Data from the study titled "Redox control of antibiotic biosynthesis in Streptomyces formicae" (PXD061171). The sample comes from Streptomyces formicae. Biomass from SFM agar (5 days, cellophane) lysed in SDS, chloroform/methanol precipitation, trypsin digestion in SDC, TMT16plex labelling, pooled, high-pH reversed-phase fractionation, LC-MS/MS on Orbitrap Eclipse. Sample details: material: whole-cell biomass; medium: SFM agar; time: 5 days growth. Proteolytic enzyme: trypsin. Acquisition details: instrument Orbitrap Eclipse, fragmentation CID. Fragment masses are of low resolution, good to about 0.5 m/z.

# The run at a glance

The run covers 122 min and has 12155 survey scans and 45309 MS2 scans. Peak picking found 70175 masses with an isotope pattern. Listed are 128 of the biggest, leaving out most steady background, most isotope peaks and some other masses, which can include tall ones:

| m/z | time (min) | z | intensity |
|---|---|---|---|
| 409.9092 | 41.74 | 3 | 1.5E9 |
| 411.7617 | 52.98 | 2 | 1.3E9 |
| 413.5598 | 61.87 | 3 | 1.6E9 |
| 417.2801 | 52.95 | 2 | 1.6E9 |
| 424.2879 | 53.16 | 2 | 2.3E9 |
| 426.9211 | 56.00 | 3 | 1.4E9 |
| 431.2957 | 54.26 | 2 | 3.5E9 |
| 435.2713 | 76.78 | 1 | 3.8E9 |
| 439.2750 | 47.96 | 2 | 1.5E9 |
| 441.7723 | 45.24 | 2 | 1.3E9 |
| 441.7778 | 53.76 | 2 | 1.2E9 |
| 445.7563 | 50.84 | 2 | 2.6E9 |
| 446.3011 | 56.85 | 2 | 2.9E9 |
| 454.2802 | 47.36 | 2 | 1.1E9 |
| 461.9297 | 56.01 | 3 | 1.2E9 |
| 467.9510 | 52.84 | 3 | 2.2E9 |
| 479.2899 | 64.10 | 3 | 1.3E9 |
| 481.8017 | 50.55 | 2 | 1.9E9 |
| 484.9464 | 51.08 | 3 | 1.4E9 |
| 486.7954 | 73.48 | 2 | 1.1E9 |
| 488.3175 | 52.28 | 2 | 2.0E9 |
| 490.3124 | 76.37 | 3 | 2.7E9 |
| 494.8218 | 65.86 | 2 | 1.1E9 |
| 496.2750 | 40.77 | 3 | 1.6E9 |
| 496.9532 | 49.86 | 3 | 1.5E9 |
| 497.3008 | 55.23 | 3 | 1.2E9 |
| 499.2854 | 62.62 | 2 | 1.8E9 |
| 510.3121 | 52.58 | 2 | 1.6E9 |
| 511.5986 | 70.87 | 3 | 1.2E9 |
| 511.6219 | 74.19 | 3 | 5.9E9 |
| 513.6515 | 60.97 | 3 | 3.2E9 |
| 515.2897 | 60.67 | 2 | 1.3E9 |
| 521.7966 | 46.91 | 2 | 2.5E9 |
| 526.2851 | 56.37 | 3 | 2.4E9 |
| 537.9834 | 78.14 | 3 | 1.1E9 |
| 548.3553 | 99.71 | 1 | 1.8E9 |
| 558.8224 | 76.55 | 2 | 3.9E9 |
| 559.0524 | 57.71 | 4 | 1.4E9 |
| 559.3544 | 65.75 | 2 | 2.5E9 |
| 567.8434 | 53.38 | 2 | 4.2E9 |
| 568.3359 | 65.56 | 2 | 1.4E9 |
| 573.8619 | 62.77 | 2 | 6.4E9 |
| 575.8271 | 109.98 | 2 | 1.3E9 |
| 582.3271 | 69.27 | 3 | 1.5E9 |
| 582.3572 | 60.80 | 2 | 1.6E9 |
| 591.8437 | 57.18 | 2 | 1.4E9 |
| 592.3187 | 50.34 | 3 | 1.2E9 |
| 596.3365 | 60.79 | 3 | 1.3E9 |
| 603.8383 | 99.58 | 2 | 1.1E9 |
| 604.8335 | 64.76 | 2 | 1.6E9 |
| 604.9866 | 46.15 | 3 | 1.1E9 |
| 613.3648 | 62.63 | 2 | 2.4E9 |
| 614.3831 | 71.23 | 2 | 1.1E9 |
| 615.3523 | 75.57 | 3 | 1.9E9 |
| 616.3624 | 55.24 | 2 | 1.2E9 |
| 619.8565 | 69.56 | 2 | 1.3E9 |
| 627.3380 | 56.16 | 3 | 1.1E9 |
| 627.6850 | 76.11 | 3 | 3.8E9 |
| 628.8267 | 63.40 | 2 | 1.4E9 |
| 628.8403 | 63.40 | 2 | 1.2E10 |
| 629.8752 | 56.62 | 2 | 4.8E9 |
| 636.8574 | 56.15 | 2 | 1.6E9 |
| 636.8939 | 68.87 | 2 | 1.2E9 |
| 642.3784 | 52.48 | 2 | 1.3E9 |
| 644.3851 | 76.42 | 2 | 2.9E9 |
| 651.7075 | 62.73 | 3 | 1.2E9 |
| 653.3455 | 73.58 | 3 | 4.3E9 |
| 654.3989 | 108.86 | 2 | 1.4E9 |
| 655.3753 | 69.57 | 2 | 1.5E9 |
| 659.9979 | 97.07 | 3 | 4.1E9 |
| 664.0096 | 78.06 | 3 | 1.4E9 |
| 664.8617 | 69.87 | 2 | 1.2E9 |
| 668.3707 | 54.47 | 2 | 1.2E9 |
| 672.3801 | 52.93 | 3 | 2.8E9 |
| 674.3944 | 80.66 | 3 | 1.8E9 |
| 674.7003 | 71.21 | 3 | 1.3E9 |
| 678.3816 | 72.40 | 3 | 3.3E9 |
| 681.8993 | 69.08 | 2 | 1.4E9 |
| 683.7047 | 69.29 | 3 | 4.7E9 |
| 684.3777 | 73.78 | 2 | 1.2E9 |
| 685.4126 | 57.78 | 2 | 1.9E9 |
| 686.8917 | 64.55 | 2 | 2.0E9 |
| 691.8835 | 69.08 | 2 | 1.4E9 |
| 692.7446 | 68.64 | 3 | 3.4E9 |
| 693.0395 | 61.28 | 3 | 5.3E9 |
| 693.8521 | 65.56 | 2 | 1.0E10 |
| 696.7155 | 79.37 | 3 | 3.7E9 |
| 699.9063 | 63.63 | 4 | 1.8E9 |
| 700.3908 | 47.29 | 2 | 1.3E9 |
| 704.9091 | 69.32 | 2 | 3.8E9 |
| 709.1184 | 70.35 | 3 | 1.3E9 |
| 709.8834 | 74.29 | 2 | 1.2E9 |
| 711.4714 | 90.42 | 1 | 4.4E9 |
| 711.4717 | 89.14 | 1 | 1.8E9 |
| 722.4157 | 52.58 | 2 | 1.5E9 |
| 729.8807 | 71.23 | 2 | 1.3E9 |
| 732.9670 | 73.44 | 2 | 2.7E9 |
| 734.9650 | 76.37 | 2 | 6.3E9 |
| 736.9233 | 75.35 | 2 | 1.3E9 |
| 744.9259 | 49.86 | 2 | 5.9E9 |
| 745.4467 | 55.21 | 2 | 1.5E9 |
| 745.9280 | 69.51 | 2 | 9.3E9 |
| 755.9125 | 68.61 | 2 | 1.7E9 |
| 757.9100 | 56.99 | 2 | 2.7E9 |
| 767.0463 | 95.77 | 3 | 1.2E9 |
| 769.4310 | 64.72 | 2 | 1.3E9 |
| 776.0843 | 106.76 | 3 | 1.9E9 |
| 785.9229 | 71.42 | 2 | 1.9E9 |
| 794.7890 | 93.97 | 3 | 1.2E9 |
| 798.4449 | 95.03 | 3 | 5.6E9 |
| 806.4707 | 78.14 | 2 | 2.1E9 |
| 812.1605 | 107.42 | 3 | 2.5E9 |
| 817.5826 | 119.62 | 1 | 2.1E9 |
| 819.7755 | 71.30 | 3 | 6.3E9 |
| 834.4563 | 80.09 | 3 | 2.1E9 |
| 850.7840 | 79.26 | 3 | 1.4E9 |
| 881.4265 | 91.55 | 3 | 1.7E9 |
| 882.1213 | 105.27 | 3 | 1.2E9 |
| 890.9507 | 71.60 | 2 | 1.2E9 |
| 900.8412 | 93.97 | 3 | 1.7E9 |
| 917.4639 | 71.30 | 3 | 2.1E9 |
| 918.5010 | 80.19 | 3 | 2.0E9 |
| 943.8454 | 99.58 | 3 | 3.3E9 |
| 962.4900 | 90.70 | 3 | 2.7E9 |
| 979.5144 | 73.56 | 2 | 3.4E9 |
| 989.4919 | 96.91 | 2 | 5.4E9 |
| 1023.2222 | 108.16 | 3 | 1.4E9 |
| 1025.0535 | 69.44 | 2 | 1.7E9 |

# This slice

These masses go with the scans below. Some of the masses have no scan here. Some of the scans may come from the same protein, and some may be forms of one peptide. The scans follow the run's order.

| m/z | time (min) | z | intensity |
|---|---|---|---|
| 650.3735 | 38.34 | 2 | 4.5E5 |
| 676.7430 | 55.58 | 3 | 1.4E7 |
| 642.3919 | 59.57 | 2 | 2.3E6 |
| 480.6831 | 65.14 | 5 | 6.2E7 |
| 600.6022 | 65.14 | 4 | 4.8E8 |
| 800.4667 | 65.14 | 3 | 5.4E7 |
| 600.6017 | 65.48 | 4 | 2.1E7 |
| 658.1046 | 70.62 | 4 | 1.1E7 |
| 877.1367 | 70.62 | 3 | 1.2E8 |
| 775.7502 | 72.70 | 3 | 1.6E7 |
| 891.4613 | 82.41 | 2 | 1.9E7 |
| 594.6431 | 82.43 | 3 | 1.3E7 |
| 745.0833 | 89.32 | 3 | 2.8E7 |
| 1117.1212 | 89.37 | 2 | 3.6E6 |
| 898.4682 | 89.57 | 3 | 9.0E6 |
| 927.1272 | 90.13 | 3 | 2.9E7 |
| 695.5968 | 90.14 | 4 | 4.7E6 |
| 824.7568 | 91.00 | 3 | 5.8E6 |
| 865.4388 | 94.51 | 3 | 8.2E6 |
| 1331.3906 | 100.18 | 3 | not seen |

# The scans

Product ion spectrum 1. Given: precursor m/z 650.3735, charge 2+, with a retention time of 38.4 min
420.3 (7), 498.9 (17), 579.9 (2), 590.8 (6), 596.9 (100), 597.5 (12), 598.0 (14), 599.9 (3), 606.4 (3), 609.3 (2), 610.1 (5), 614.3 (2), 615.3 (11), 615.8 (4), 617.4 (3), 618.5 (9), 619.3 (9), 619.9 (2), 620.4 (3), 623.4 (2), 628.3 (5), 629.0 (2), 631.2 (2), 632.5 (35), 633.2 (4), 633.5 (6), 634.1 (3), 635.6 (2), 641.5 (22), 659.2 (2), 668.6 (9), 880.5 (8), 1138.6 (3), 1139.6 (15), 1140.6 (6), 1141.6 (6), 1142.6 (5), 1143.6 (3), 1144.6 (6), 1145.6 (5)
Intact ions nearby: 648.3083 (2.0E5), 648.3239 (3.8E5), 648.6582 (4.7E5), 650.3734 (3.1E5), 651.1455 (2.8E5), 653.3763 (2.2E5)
Fragment ions: none
First choice: unassigned

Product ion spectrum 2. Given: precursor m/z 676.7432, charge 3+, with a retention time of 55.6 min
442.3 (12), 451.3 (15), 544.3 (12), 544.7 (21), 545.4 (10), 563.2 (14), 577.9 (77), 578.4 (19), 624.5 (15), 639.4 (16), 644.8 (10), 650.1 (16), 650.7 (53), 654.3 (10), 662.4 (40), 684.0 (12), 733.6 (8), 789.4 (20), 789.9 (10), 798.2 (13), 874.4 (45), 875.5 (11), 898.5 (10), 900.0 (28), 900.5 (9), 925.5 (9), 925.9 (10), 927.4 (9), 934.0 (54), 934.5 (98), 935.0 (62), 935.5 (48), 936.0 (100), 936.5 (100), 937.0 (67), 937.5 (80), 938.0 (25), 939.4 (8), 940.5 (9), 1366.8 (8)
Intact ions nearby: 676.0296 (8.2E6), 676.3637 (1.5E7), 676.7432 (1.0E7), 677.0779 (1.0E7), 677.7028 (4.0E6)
Fragment ions: 451.3 y1; 442.3 y2(2+); 577.9 y5(2+); 1366.8 y7; 684.0 y7(2+); 733.6 y8(2+); 798.2 y9(2+); 563.2 b2; 662.4 b3; 874.4 b5; 927.4 b6-H2O; 875.5 b5 isotope
First choice: (+304.21)-EEVPDATVK(+304.21)K(+304.21) (prob. 0.99)

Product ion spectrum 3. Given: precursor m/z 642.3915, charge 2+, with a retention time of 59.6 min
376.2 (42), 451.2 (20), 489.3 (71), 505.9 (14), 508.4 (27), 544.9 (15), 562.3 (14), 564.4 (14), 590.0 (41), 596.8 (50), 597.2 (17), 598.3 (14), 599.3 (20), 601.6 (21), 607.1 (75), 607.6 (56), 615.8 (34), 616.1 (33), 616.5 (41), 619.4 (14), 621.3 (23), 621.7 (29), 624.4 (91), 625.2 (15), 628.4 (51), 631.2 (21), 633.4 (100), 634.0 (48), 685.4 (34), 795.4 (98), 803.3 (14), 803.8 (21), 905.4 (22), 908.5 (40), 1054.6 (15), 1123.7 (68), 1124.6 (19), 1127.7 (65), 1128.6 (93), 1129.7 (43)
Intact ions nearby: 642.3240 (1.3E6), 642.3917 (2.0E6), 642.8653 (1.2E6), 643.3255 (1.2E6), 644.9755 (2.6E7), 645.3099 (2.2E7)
Fragment ions: 599.3 y7; 795.4 y9; 908.5 y10; 376.2 b1; 489.3 b2; 685.4 b4; 633.4 parent-H2O(2+)
First choice: (+304.21)-ALPVPAAGGAR (prob. 0.90)

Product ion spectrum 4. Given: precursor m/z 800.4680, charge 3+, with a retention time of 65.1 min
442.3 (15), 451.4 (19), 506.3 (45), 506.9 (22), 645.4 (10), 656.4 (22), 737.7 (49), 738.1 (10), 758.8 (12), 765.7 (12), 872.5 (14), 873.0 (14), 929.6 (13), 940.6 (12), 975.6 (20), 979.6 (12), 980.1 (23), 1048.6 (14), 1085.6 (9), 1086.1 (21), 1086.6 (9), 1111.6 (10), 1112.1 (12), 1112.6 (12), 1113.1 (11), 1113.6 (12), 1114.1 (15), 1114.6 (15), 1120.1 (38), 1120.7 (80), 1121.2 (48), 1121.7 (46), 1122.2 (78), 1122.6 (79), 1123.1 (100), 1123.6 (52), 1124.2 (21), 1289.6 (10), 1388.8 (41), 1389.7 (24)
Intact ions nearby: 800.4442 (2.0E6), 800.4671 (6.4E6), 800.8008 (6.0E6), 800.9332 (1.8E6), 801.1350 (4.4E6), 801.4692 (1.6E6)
Fragment ions: 451.4 y1; 940.6 y3; 506.3 y4(2+); 873.0 y11(2+); 979.6 y13(2+); 442.3 b1; 1388.8 b10; 758.8 b12(2+); 656.4 b3 or y7(2+); 1389.7 b10 isotope
First choice: (+304.21)-HTIFGEVANDAGK(+304.21)K(+304.21) (prob. 0.90)

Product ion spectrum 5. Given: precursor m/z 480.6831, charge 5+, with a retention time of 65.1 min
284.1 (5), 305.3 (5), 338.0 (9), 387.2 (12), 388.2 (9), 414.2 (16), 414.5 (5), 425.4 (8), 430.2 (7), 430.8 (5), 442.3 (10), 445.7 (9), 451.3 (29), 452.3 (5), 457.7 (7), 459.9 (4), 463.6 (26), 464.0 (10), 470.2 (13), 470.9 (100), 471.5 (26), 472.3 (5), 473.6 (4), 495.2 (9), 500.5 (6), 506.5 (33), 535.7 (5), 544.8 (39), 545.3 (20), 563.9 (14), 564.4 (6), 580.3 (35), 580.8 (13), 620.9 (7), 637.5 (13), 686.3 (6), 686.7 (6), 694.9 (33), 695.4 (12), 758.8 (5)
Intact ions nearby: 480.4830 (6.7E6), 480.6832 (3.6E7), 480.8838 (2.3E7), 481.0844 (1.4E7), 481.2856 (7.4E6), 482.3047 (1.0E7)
Same neutral mass as scan 4, in a different charge state and at about the same time. Recurring here: scan 4's b1, b12(2+), y1 and y4(2+).
Fragment ions: 451.3 y1; 470.9 y3(2+); 506.5 y4(2+); 563.9 y5(2+); 620.9 y6(2+); 442.3 b1; 430.8 b5(2+); 495.2 b6(2+); 544.8 b7(2+); 580.3 b8(2+); 637.5 b9(2+); 694.9 b10(2+); 758.8 b12(2+); 414.2 a1; 452.3 y1 isotope
First choice: (+304.21)-HTIFGEVANDAGK(+304.21)K(+304.21) (prob. 0.99)

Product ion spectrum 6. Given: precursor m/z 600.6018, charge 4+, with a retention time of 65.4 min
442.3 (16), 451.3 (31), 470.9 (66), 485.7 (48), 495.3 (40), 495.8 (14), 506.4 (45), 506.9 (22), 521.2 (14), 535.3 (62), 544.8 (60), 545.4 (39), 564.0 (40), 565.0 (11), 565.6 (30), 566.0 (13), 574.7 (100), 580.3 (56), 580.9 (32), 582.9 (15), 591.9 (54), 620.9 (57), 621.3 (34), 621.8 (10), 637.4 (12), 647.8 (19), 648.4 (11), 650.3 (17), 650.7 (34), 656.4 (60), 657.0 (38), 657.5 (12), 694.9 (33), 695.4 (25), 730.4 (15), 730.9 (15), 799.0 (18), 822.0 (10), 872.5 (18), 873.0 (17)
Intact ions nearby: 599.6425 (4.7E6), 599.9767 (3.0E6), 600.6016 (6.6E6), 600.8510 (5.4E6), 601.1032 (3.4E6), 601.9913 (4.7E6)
The same neutral mass as scan 5, at another charge and at about the same time. The peaks in common include scan 5's b1, b6(2+), b7(2+), b8(2+), b9(2+), b10(2+) and y1.
Fragment ions: 451.3 y1; 799.0 y10(2+); 872.5 y11(2+); 442.3 b1; 495.3 b6(2+); 544.8 b7(2+); 580.3 b8(2+); 637.4 b9(2+); 694.9 b10(2+); 730.4 b11(2+); 650.7 b13(3+); 656.4 b3 or y7(2+)
First choice: (+304.21)-HTIFGEVANDAGK(+304.21)K(+304.21) (prob. 0.99)

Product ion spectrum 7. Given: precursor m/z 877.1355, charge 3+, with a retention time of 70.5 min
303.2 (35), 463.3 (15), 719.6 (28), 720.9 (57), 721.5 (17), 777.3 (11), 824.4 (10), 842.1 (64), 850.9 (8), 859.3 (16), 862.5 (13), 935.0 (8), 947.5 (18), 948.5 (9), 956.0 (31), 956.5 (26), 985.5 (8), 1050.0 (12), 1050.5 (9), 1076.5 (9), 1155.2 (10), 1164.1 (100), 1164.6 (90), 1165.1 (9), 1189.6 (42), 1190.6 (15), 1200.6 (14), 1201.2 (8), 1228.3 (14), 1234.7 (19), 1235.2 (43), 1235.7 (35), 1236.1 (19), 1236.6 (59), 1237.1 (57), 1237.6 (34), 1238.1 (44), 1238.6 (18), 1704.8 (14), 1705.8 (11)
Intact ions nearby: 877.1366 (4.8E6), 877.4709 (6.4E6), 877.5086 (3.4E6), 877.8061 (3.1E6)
Fragment ions: 303.2 y2; 947.5 y7; 1076.5 y8; 1189.6 y9; 1704.8 y14; 463.3 b3(2+); 720.9 b8(2+); 777.3 b9(2+); 842.1 b10(2+); 935.0 b11(2+); 985.5 b12(2+); 1050.0 b13(2+); 1164.1 b15(2+); 1228.3 b16(2+); 1155.2 b15-H2O(2+); 948.5 y7 isotope; 1190.6 y9 isotope; 1705.8 y14 isotope
First choice: (+304.21)-STK(+304.21)PTTTDLEWTELDQR (prob. 0.99)

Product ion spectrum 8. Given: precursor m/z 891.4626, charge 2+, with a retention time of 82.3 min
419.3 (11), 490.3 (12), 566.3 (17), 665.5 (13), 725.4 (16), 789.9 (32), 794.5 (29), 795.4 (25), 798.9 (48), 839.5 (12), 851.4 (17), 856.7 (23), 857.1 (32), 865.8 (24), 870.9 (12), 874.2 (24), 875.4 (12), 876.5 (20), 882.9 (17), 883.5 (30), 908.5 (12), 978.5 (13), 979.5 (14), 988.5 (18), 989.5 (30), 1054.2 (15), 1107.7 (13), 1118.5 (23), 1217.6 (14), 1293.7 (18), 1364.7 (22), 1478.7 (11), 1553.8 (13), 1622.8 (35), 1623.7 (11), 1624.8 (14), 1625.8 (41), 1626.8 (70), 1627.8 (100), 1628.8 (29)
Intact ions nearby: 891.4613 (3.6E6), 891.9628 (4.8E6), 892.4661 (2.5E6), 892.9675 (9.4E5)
Fragment ions: 490.3 y3; 988.5 y8; 419.3 b1; 566.3 b2; 665.5 b3; 794.5 b4; 978.5 b6
First choice: (+304.21)-NFVELAQGEREW (prob. 0.85)

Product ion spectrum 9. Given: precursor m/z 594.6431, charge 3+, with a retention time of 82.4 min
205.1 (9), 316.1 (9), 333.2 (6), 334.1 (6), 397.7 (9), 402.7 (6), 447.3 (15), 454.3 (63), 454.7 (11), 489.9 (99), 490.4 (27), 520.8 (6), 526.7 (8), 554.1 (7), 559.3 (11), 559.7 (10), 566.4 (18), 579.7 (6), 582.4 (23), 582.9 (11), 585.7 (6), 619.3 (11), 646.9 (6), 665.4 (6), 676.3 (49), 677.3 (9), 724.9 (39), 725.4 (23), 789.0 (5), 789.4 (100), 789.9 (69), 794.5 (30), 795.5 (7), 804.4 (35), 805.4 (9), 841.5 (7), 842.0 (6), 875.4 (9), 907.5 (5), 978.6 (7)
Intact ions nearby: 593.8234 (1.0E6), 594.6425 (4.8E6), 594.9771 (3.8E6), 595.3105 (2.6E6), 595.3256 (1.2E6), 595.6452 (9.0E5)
Same neutral mass as scan 8, in a different charge state and at about the same time. Shared peaks include scan 8's b2, b3, b4 and b6.
Fragment ions: 205.1 y1; 619.3 y4; 676.3 y5; 804.4 y6; 402.7 y6(2+); 875.4 y7; 559.3 y9(2+); 566.4 b2; 665.4 b3; 794.5 b4; 907.5 b5; 454.3 b5(2+); 978.6 b6; 489.9 b6(2+); 554.1 b7(2+); 582.4 b8(2+); 646.9 b9(2+); 724.9 b10(2+); 789.4 b11(2+); 316.1 y2-H2O; 677.3 y5 isotope; 795.5 b4 isotope; 805.4 y6 isotope
First choice: (+304.21)-NFVELAQGEREW (prob. 0.99)

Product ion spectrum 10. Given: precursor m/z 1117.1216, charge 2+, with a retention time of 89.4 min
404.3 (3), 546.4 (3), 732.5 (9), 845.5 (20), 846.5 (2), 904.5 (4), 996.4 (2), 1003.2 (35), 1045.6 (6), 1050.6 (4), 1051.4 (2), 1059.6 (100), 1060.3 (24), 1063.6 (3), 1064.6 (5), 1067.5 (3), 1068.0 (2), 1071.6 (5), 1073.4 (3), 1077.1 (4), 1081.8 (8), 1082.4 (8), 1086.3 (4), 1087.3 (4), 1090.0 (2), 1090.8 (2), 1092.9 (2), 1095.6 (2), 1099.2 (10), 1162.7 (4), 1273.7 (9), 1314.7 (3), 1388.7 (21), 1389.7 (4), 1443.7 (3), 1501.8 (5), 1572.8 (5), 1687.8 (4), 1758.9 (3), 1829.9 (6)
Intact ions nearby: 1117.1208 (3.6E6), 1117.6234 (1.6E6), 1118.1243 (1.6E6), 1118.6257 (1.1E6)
Fragment ions: 1162.7 y7; 1388.7 y9; 1501.8 y10; 1687.8 y12; 1758.9 y13; 1829.9 y14; 404.3 b1; 546.4 b3; 732.5 b5; 845.5 b6; 1071.6 b8; 1314.7 b10; 1443.7 b11; 1572.8 b12; 1003.2 b13(2+); 1059.6 b14(2+); 1273.7 y8-H2O; 846.5 b6 isotope; 1389.7 y9 isotope
First choice: (+304.21)-VAAGELPEGWEEK(+304.21)LP (prob. 0.99)

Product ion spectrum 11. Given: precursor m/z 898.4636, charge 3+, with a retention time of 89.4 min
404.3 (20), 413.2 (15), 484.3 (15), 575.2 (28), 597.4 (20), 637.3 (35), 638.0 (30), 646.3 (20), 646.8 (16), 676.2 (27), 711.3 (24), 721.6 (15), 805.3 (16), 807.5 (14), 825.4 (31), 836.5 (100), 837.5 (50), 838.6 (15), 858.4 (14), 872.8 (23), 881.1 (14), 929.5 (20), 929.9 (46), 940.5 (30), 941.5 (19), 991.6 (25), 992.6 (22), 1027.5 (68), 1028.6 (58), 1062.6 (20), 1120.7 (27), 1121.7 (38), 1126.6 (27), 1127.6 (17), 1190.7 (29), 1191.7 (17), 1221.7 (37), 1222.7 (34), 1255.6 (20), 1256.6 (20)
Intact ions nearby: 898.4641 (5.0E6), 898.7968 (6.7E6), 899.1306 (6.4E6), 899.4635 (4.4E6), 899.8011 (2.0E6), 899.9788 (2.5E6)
Fragment ions: 413.2 y3; 484.3 y4; 597.4 y5; 825.4 y7; 940.5 y8; 1027.5 y9; 1126.6 y10; 1255.6 y11; 881.1 y15(2+); 929.9 y16(2+); 404.3 b1; 721.6 b4; 836.5 b5; 1062.6 b7; 1190.7 b8; 646.3 b9(2+); 807.5 y14-H2O(2+) or y7-H2O; 837.5 b5 isotope; 941.5 y8 isotope; 1127.6 y10 isotope; 1191.7 b8 isotope
First choice: (+304.21)-VLGFDPEQTFEVSDEVLAHTR (prob. 0.99)

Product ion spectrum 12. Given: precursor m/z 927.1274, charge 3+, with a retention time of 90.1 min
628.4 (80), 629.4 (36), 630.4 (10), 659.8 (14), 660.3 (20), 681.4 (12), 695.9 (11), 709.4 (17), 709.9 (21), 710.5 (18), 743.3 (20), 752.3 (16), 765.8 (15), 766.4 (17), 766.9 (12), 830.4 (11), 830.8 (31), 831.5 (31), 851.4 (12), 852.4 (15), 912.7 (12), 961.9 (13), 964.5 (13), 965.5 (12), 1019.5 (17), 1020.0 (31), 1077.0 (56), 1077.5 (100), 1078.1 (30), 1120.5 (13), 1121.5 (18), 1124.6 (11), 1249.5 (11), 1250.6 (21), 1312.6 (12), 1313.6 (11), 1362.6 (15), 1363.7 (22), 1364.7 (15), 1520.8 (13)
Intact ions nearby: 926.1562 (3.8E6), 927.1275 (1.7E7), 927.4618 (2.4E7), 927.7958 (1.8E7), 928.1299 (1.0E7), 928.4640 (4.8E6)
Fragment ions: 628.4 y6; 743.3 y7; 1120.5 y10; 1249.5 y11; 1362.6 y12; 681.4 b4; 752.3 b5; 851.4 b6; 964.5 b7; 1124.6 b8; 659.8 b10(2+); 709.4 b11(2+); 766.4 b12(2+); 830.8 b13(2+); 961.9 b15(2+); 1019.5 b16(2+); 1077.0 b17(2+); 629.4 y6 isotope
First choice: (+304.21)-GGFDAVLC(+57.02)HGVLEYVDDPAEGVR (prob. 0.99)

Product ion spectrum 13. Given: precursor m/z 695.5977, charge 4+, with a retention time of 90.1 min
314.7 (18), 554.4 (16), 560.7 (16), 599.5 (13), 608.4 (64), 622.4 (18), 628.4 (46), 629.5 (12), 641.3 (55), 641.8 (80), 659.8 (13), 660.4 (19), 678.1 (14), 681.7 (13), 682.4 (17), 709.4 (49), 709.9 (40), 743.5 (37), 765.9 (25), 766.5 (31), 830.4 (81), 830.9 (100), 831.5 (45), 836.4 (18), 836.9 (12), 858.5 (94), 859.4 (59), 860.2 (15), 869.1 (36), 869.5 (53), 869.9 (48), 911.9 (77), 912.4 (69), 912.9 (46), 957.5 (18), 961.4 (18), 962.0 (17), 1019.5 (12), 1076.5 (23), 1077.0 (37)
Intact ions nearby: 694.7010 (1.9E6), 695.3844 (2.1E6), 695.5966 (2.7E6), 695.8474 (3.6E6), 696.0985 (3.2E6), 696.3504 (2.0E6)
Same neutral mass as scan 12, in a different charge state and at about the same time. Recurring here: that scan's b10(2+), b11(2+), b12(2+), b13(2+), b17(2+), y6 and y7.
Fragment ions: 628.4 y6; 314.7 y6(2+); 743.5 y7; 858.5 y8; 957.5 y9; 560.7 y10(2+); 659.8 b10(2+); 709.4 b11(2+); 765.9 b12(2+); 830.9 b13(2+); 911.9 b14(2+); 961.4 b15(2+); 1077.0 b17(2+); 629.5 y6 isotope; 859.4 y8 isotope
First choice: (+304.21)-GGFDAVLC(+57.02)HGVLEYVDDPAEGVR (prob. 0.90)

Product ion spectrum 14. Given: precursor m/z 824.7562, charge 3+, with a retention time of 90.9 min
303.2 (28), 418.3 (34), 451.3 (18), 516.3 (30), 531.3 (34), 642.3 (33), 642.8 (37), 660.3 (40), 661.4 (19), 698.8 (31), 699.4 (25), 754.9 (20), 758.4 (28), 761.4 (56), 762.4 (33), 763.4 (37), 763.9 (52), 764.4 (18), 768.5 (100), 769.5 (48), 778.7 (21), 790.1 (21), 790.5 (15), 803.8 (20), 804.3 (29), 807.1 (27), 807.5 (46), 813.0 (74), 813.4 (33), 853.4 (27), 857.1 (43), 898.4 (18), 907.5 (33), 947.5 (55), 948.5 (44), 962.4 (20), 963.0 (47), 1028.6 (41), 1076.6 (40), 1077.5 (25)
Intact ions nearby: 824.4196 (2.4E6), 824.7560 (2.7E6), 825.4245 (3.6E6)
Against scan 7, the neutral mass is about 157.14 Da lighter. Shared peaks include that scan's y2, y7 and y8. Moved by the same mass, divided by the ion's charge: scan 7's b8(2+) to 642.3 (b9(2+) here), b9(2+) to 698.8 (b10(2+) here), b10(2+) to 763.4 (b11(2+) here).
Fragment ions: 303.2 y2; 418.3 y3; 531.3 y4; 660.3 y5; 761.4 y6; 947.5 y7; 1076.6 y8; 804.3 y13(2+); 853.4 y14(2+); 768.5 b4; 642.3 b9(2+); 698.8 b10(2+); 763.4 b11(2+); 962.4 b14-H2O(2+); 661.4 y5 isotope; 762.4 y6 isotope; 769.5 b4 isotope; 1077.5 y8 isotope
First choice: M(+15.99)STK(+304.21)PTTTDLEWTELDQR (prob. 0.90)

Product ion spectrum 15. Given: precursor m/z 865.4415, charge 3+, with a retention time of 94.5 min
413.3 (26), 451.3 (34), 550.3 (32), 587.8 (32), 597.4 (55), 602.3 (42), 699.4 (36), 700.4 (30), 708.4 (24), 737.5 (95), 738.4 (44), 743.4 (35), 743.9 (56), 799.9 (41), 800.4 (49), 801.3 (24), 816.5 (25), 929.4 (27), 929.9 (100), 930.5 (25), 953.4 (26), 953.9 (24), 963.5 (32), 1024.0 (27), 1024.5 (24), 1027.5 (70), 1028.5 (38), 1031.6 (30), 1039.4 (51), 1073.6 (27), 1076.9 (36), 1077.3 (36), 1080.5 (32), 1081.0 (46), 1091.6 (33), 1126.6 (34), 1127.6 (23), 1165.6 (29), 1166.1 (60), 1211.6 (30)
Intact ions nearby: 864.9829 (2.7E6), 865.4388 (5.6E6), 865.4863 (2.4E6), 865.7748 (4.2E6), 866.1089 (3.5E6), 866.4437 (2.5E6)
Against scan 11, the neutral mass is about 99.07 Da lighter. Shared peaks include that scan's y3, y5, y9, y10 and y16(2+). Shifted by that mass: scan 11's b5 to 737.5 (b4 here), b7 to 963.5 (b6 here).
Fragment ions: 413.3 y3; 597.4 y5; 1027.5 y9; 1126.6 y10; 587.8 y15(3+); 929.9 y16(2+); 737.5 b4; 963.5 b6; 1073.6 b7-H2O; 816.5 y14(2+) or b5-H2O; 1091.6 b7 or b17(2+); 738.4 b4 isotope; 1028.5 y9 isotope; 1127.6 y10 isotope
First choice: (+304.21)-LGFDPEQTFEVSDEVLAHTR (prob. 0.90)

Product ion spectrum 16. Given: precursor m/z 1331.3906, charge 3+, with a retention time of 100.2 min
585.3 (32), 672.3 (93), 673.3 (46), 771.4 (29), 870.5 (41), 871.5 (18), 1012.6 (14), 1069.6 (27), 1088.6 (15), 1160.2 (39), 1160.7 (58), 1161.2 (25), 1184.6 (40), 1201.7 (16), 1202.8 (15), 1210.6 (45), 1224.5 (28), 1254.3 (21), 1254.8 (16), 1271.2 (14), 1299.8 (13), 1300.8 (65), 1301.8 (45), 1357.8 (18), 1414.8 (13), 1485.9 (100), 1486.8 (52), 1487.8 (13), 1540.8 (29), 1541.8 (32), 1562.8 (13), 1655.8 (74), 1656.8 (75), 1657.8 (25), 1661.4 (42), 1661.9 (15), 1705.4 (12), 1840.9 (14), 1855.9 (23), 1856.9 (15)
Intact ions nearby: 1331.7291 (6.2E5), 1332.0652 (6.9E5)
Fragment ions: 585.3 y6; 672.3 y7; 771.4 y8; 870.5 y9; 1184.6 y12; 1299.8 y13; 1540.8 y16; 1655.8 y17; 1855.9 y19; 1254.3 y26(2+); 1088.6 b9; 1201.7 b10; 1300.8 b11; 1357.8 b12; 1414.8 b13; 1485.9 b14; 1012.6 b20(2+); 1661.4 b33(2+); 1160.2 b23-H2O(2+); 673.3 y7 isotope; 871.5 y9 isotope; 1202.8 b10 isotope; 1301.8 b11 isotope; 1486.8 b14 isotope; 1541.8 y16 isotope; 1656.8 y17 isotope; 1856.9 y19 isotope
First choice: (+304.21)-AAGVDTVGLLVGGAPTGVALITVDPSGDNSIVVSPGANAR (prob. 0.90)

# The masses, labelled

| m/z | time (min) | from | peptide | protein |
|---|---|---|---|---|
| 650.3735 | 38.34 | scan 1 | unknown | - |
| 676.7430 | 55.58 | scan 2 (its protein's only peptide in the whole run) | (+304.21)-EEVPDATVK(+304.21)K(+304.21) | DUF8017 domain-containing protein (A0A291Q358) (rests on one peptide) |
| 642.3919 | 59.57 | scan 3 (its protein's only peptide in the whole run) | (+304.21)-ALPVPAAGGAR | Siderophore biosynthesis non-ribosomal peptide synthetase modules, Bacillibactin synthetase component F (A0A291Q1Y7) (rests on one peptide) |
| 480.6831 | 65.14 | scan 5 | (+304.21)-HTIFGEVANDAGK(+304.21)K(+304.21) | Peptidyl-prolyl cis-trans isomerase (A0A291QC88) |
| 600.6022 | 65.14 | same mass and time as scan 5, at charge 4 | (+304.21)-HTIFGEVANDAGK(+304.21)K(+304.21) | Peptidyl-prolyl cis-trans isomerase (A0A291QC88) |
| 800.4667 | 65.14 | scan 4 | (+304.21)-HTIFGEVANDAGK(+304.21)K(+304.21) | Peptidyl-prolyl cis-trans isomerase (A0A291QC88) |
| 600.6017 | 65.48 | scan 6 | (+304.21)-HTIFGEVANDAGK(+304.21)K(+304.21) | Peptidyl-prolyl cis-trans isomerase (A0A291QC88) |
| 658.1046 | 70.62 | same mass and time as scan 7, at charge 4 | (+304.21)-STK(+304.21)PTTTDLEWTELDQR | Transketolase (A0A291Q5W8) |
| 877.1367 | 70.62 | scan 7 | (+304.21)-STK(+304.21)PTTTDLEWTELDQR | Transketolase (A0A291Q5W8) |
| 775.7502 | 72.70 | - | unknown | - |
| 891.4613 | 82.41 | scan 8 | (+304.21)-NFVELAQGEREW | Peptidyl-prolyl cis-trans isomerase (A0A291QC88) |
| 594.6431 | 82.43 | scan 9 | (+304.21)-NFVELAQGEREW | Peptidyl-prolyl cis-trans isomerase (A0A291QC88) |
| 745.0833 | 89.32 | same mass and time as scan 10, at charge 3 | (+304.21)-VAAGELPEGWEEK(+304.21)LP | Transketolase (A0A291Q5W8) |
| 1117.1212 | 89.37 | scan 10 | (+304.21)-VAAGELPEGWEEK(+304.21)LP | Transketolase (A0A291Q5W8) |
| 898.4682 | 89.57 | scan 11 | (+304.21)-VLGFDPEQTFEVSDEVLAHTR | Transketolase (A0A291Q5W8) |
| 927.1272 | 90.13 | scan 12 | (+304.21)-GGFDAVLC(+57.02)HGVLEYVDDPAEGVR | S-adenosylmethionine-dependent methyltransferase (A0A291Q6G1) |
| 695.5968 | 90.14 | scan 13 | (+304.21)-GGFDAVLC(+57.02)HGVLEYVDDPAEGVR | S-adenosylmethionine-dependent methyltransferase (A0A291Q6G1) |
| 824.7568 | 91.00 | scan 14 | M(+15.99)STK(+304.21)PTTTDLEWTELDQR | Transketolase (A0A291Q5W8) |
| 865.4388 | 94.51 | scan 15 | (+304.21)-LGFDPEQTFEVSDEVLAHTR | Transketolase (A0A291Q5W8) |
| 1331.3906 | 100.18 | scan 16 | (+304.21)-AAGVDTVGLLVGGAPTGVALITVDPSGDNSIVVSPGANAR | rbsK |

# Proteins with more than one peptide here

- Scans 4, 5, 6, 8 and 9: 2 peptides of Peptidyl-prolyl cis-trans isomerase (KY5_4089, A0A291QC88). These scans cover residues 31-42 and 131-144 of its 177 residues.
- Scans 7, 10, 11, 14 and 15: 5 peptides of Transketolase (KY5_1859, A0A291Q5W8). These scans cover residues 1-18, 295-315 and 349-363 of its 695 residues.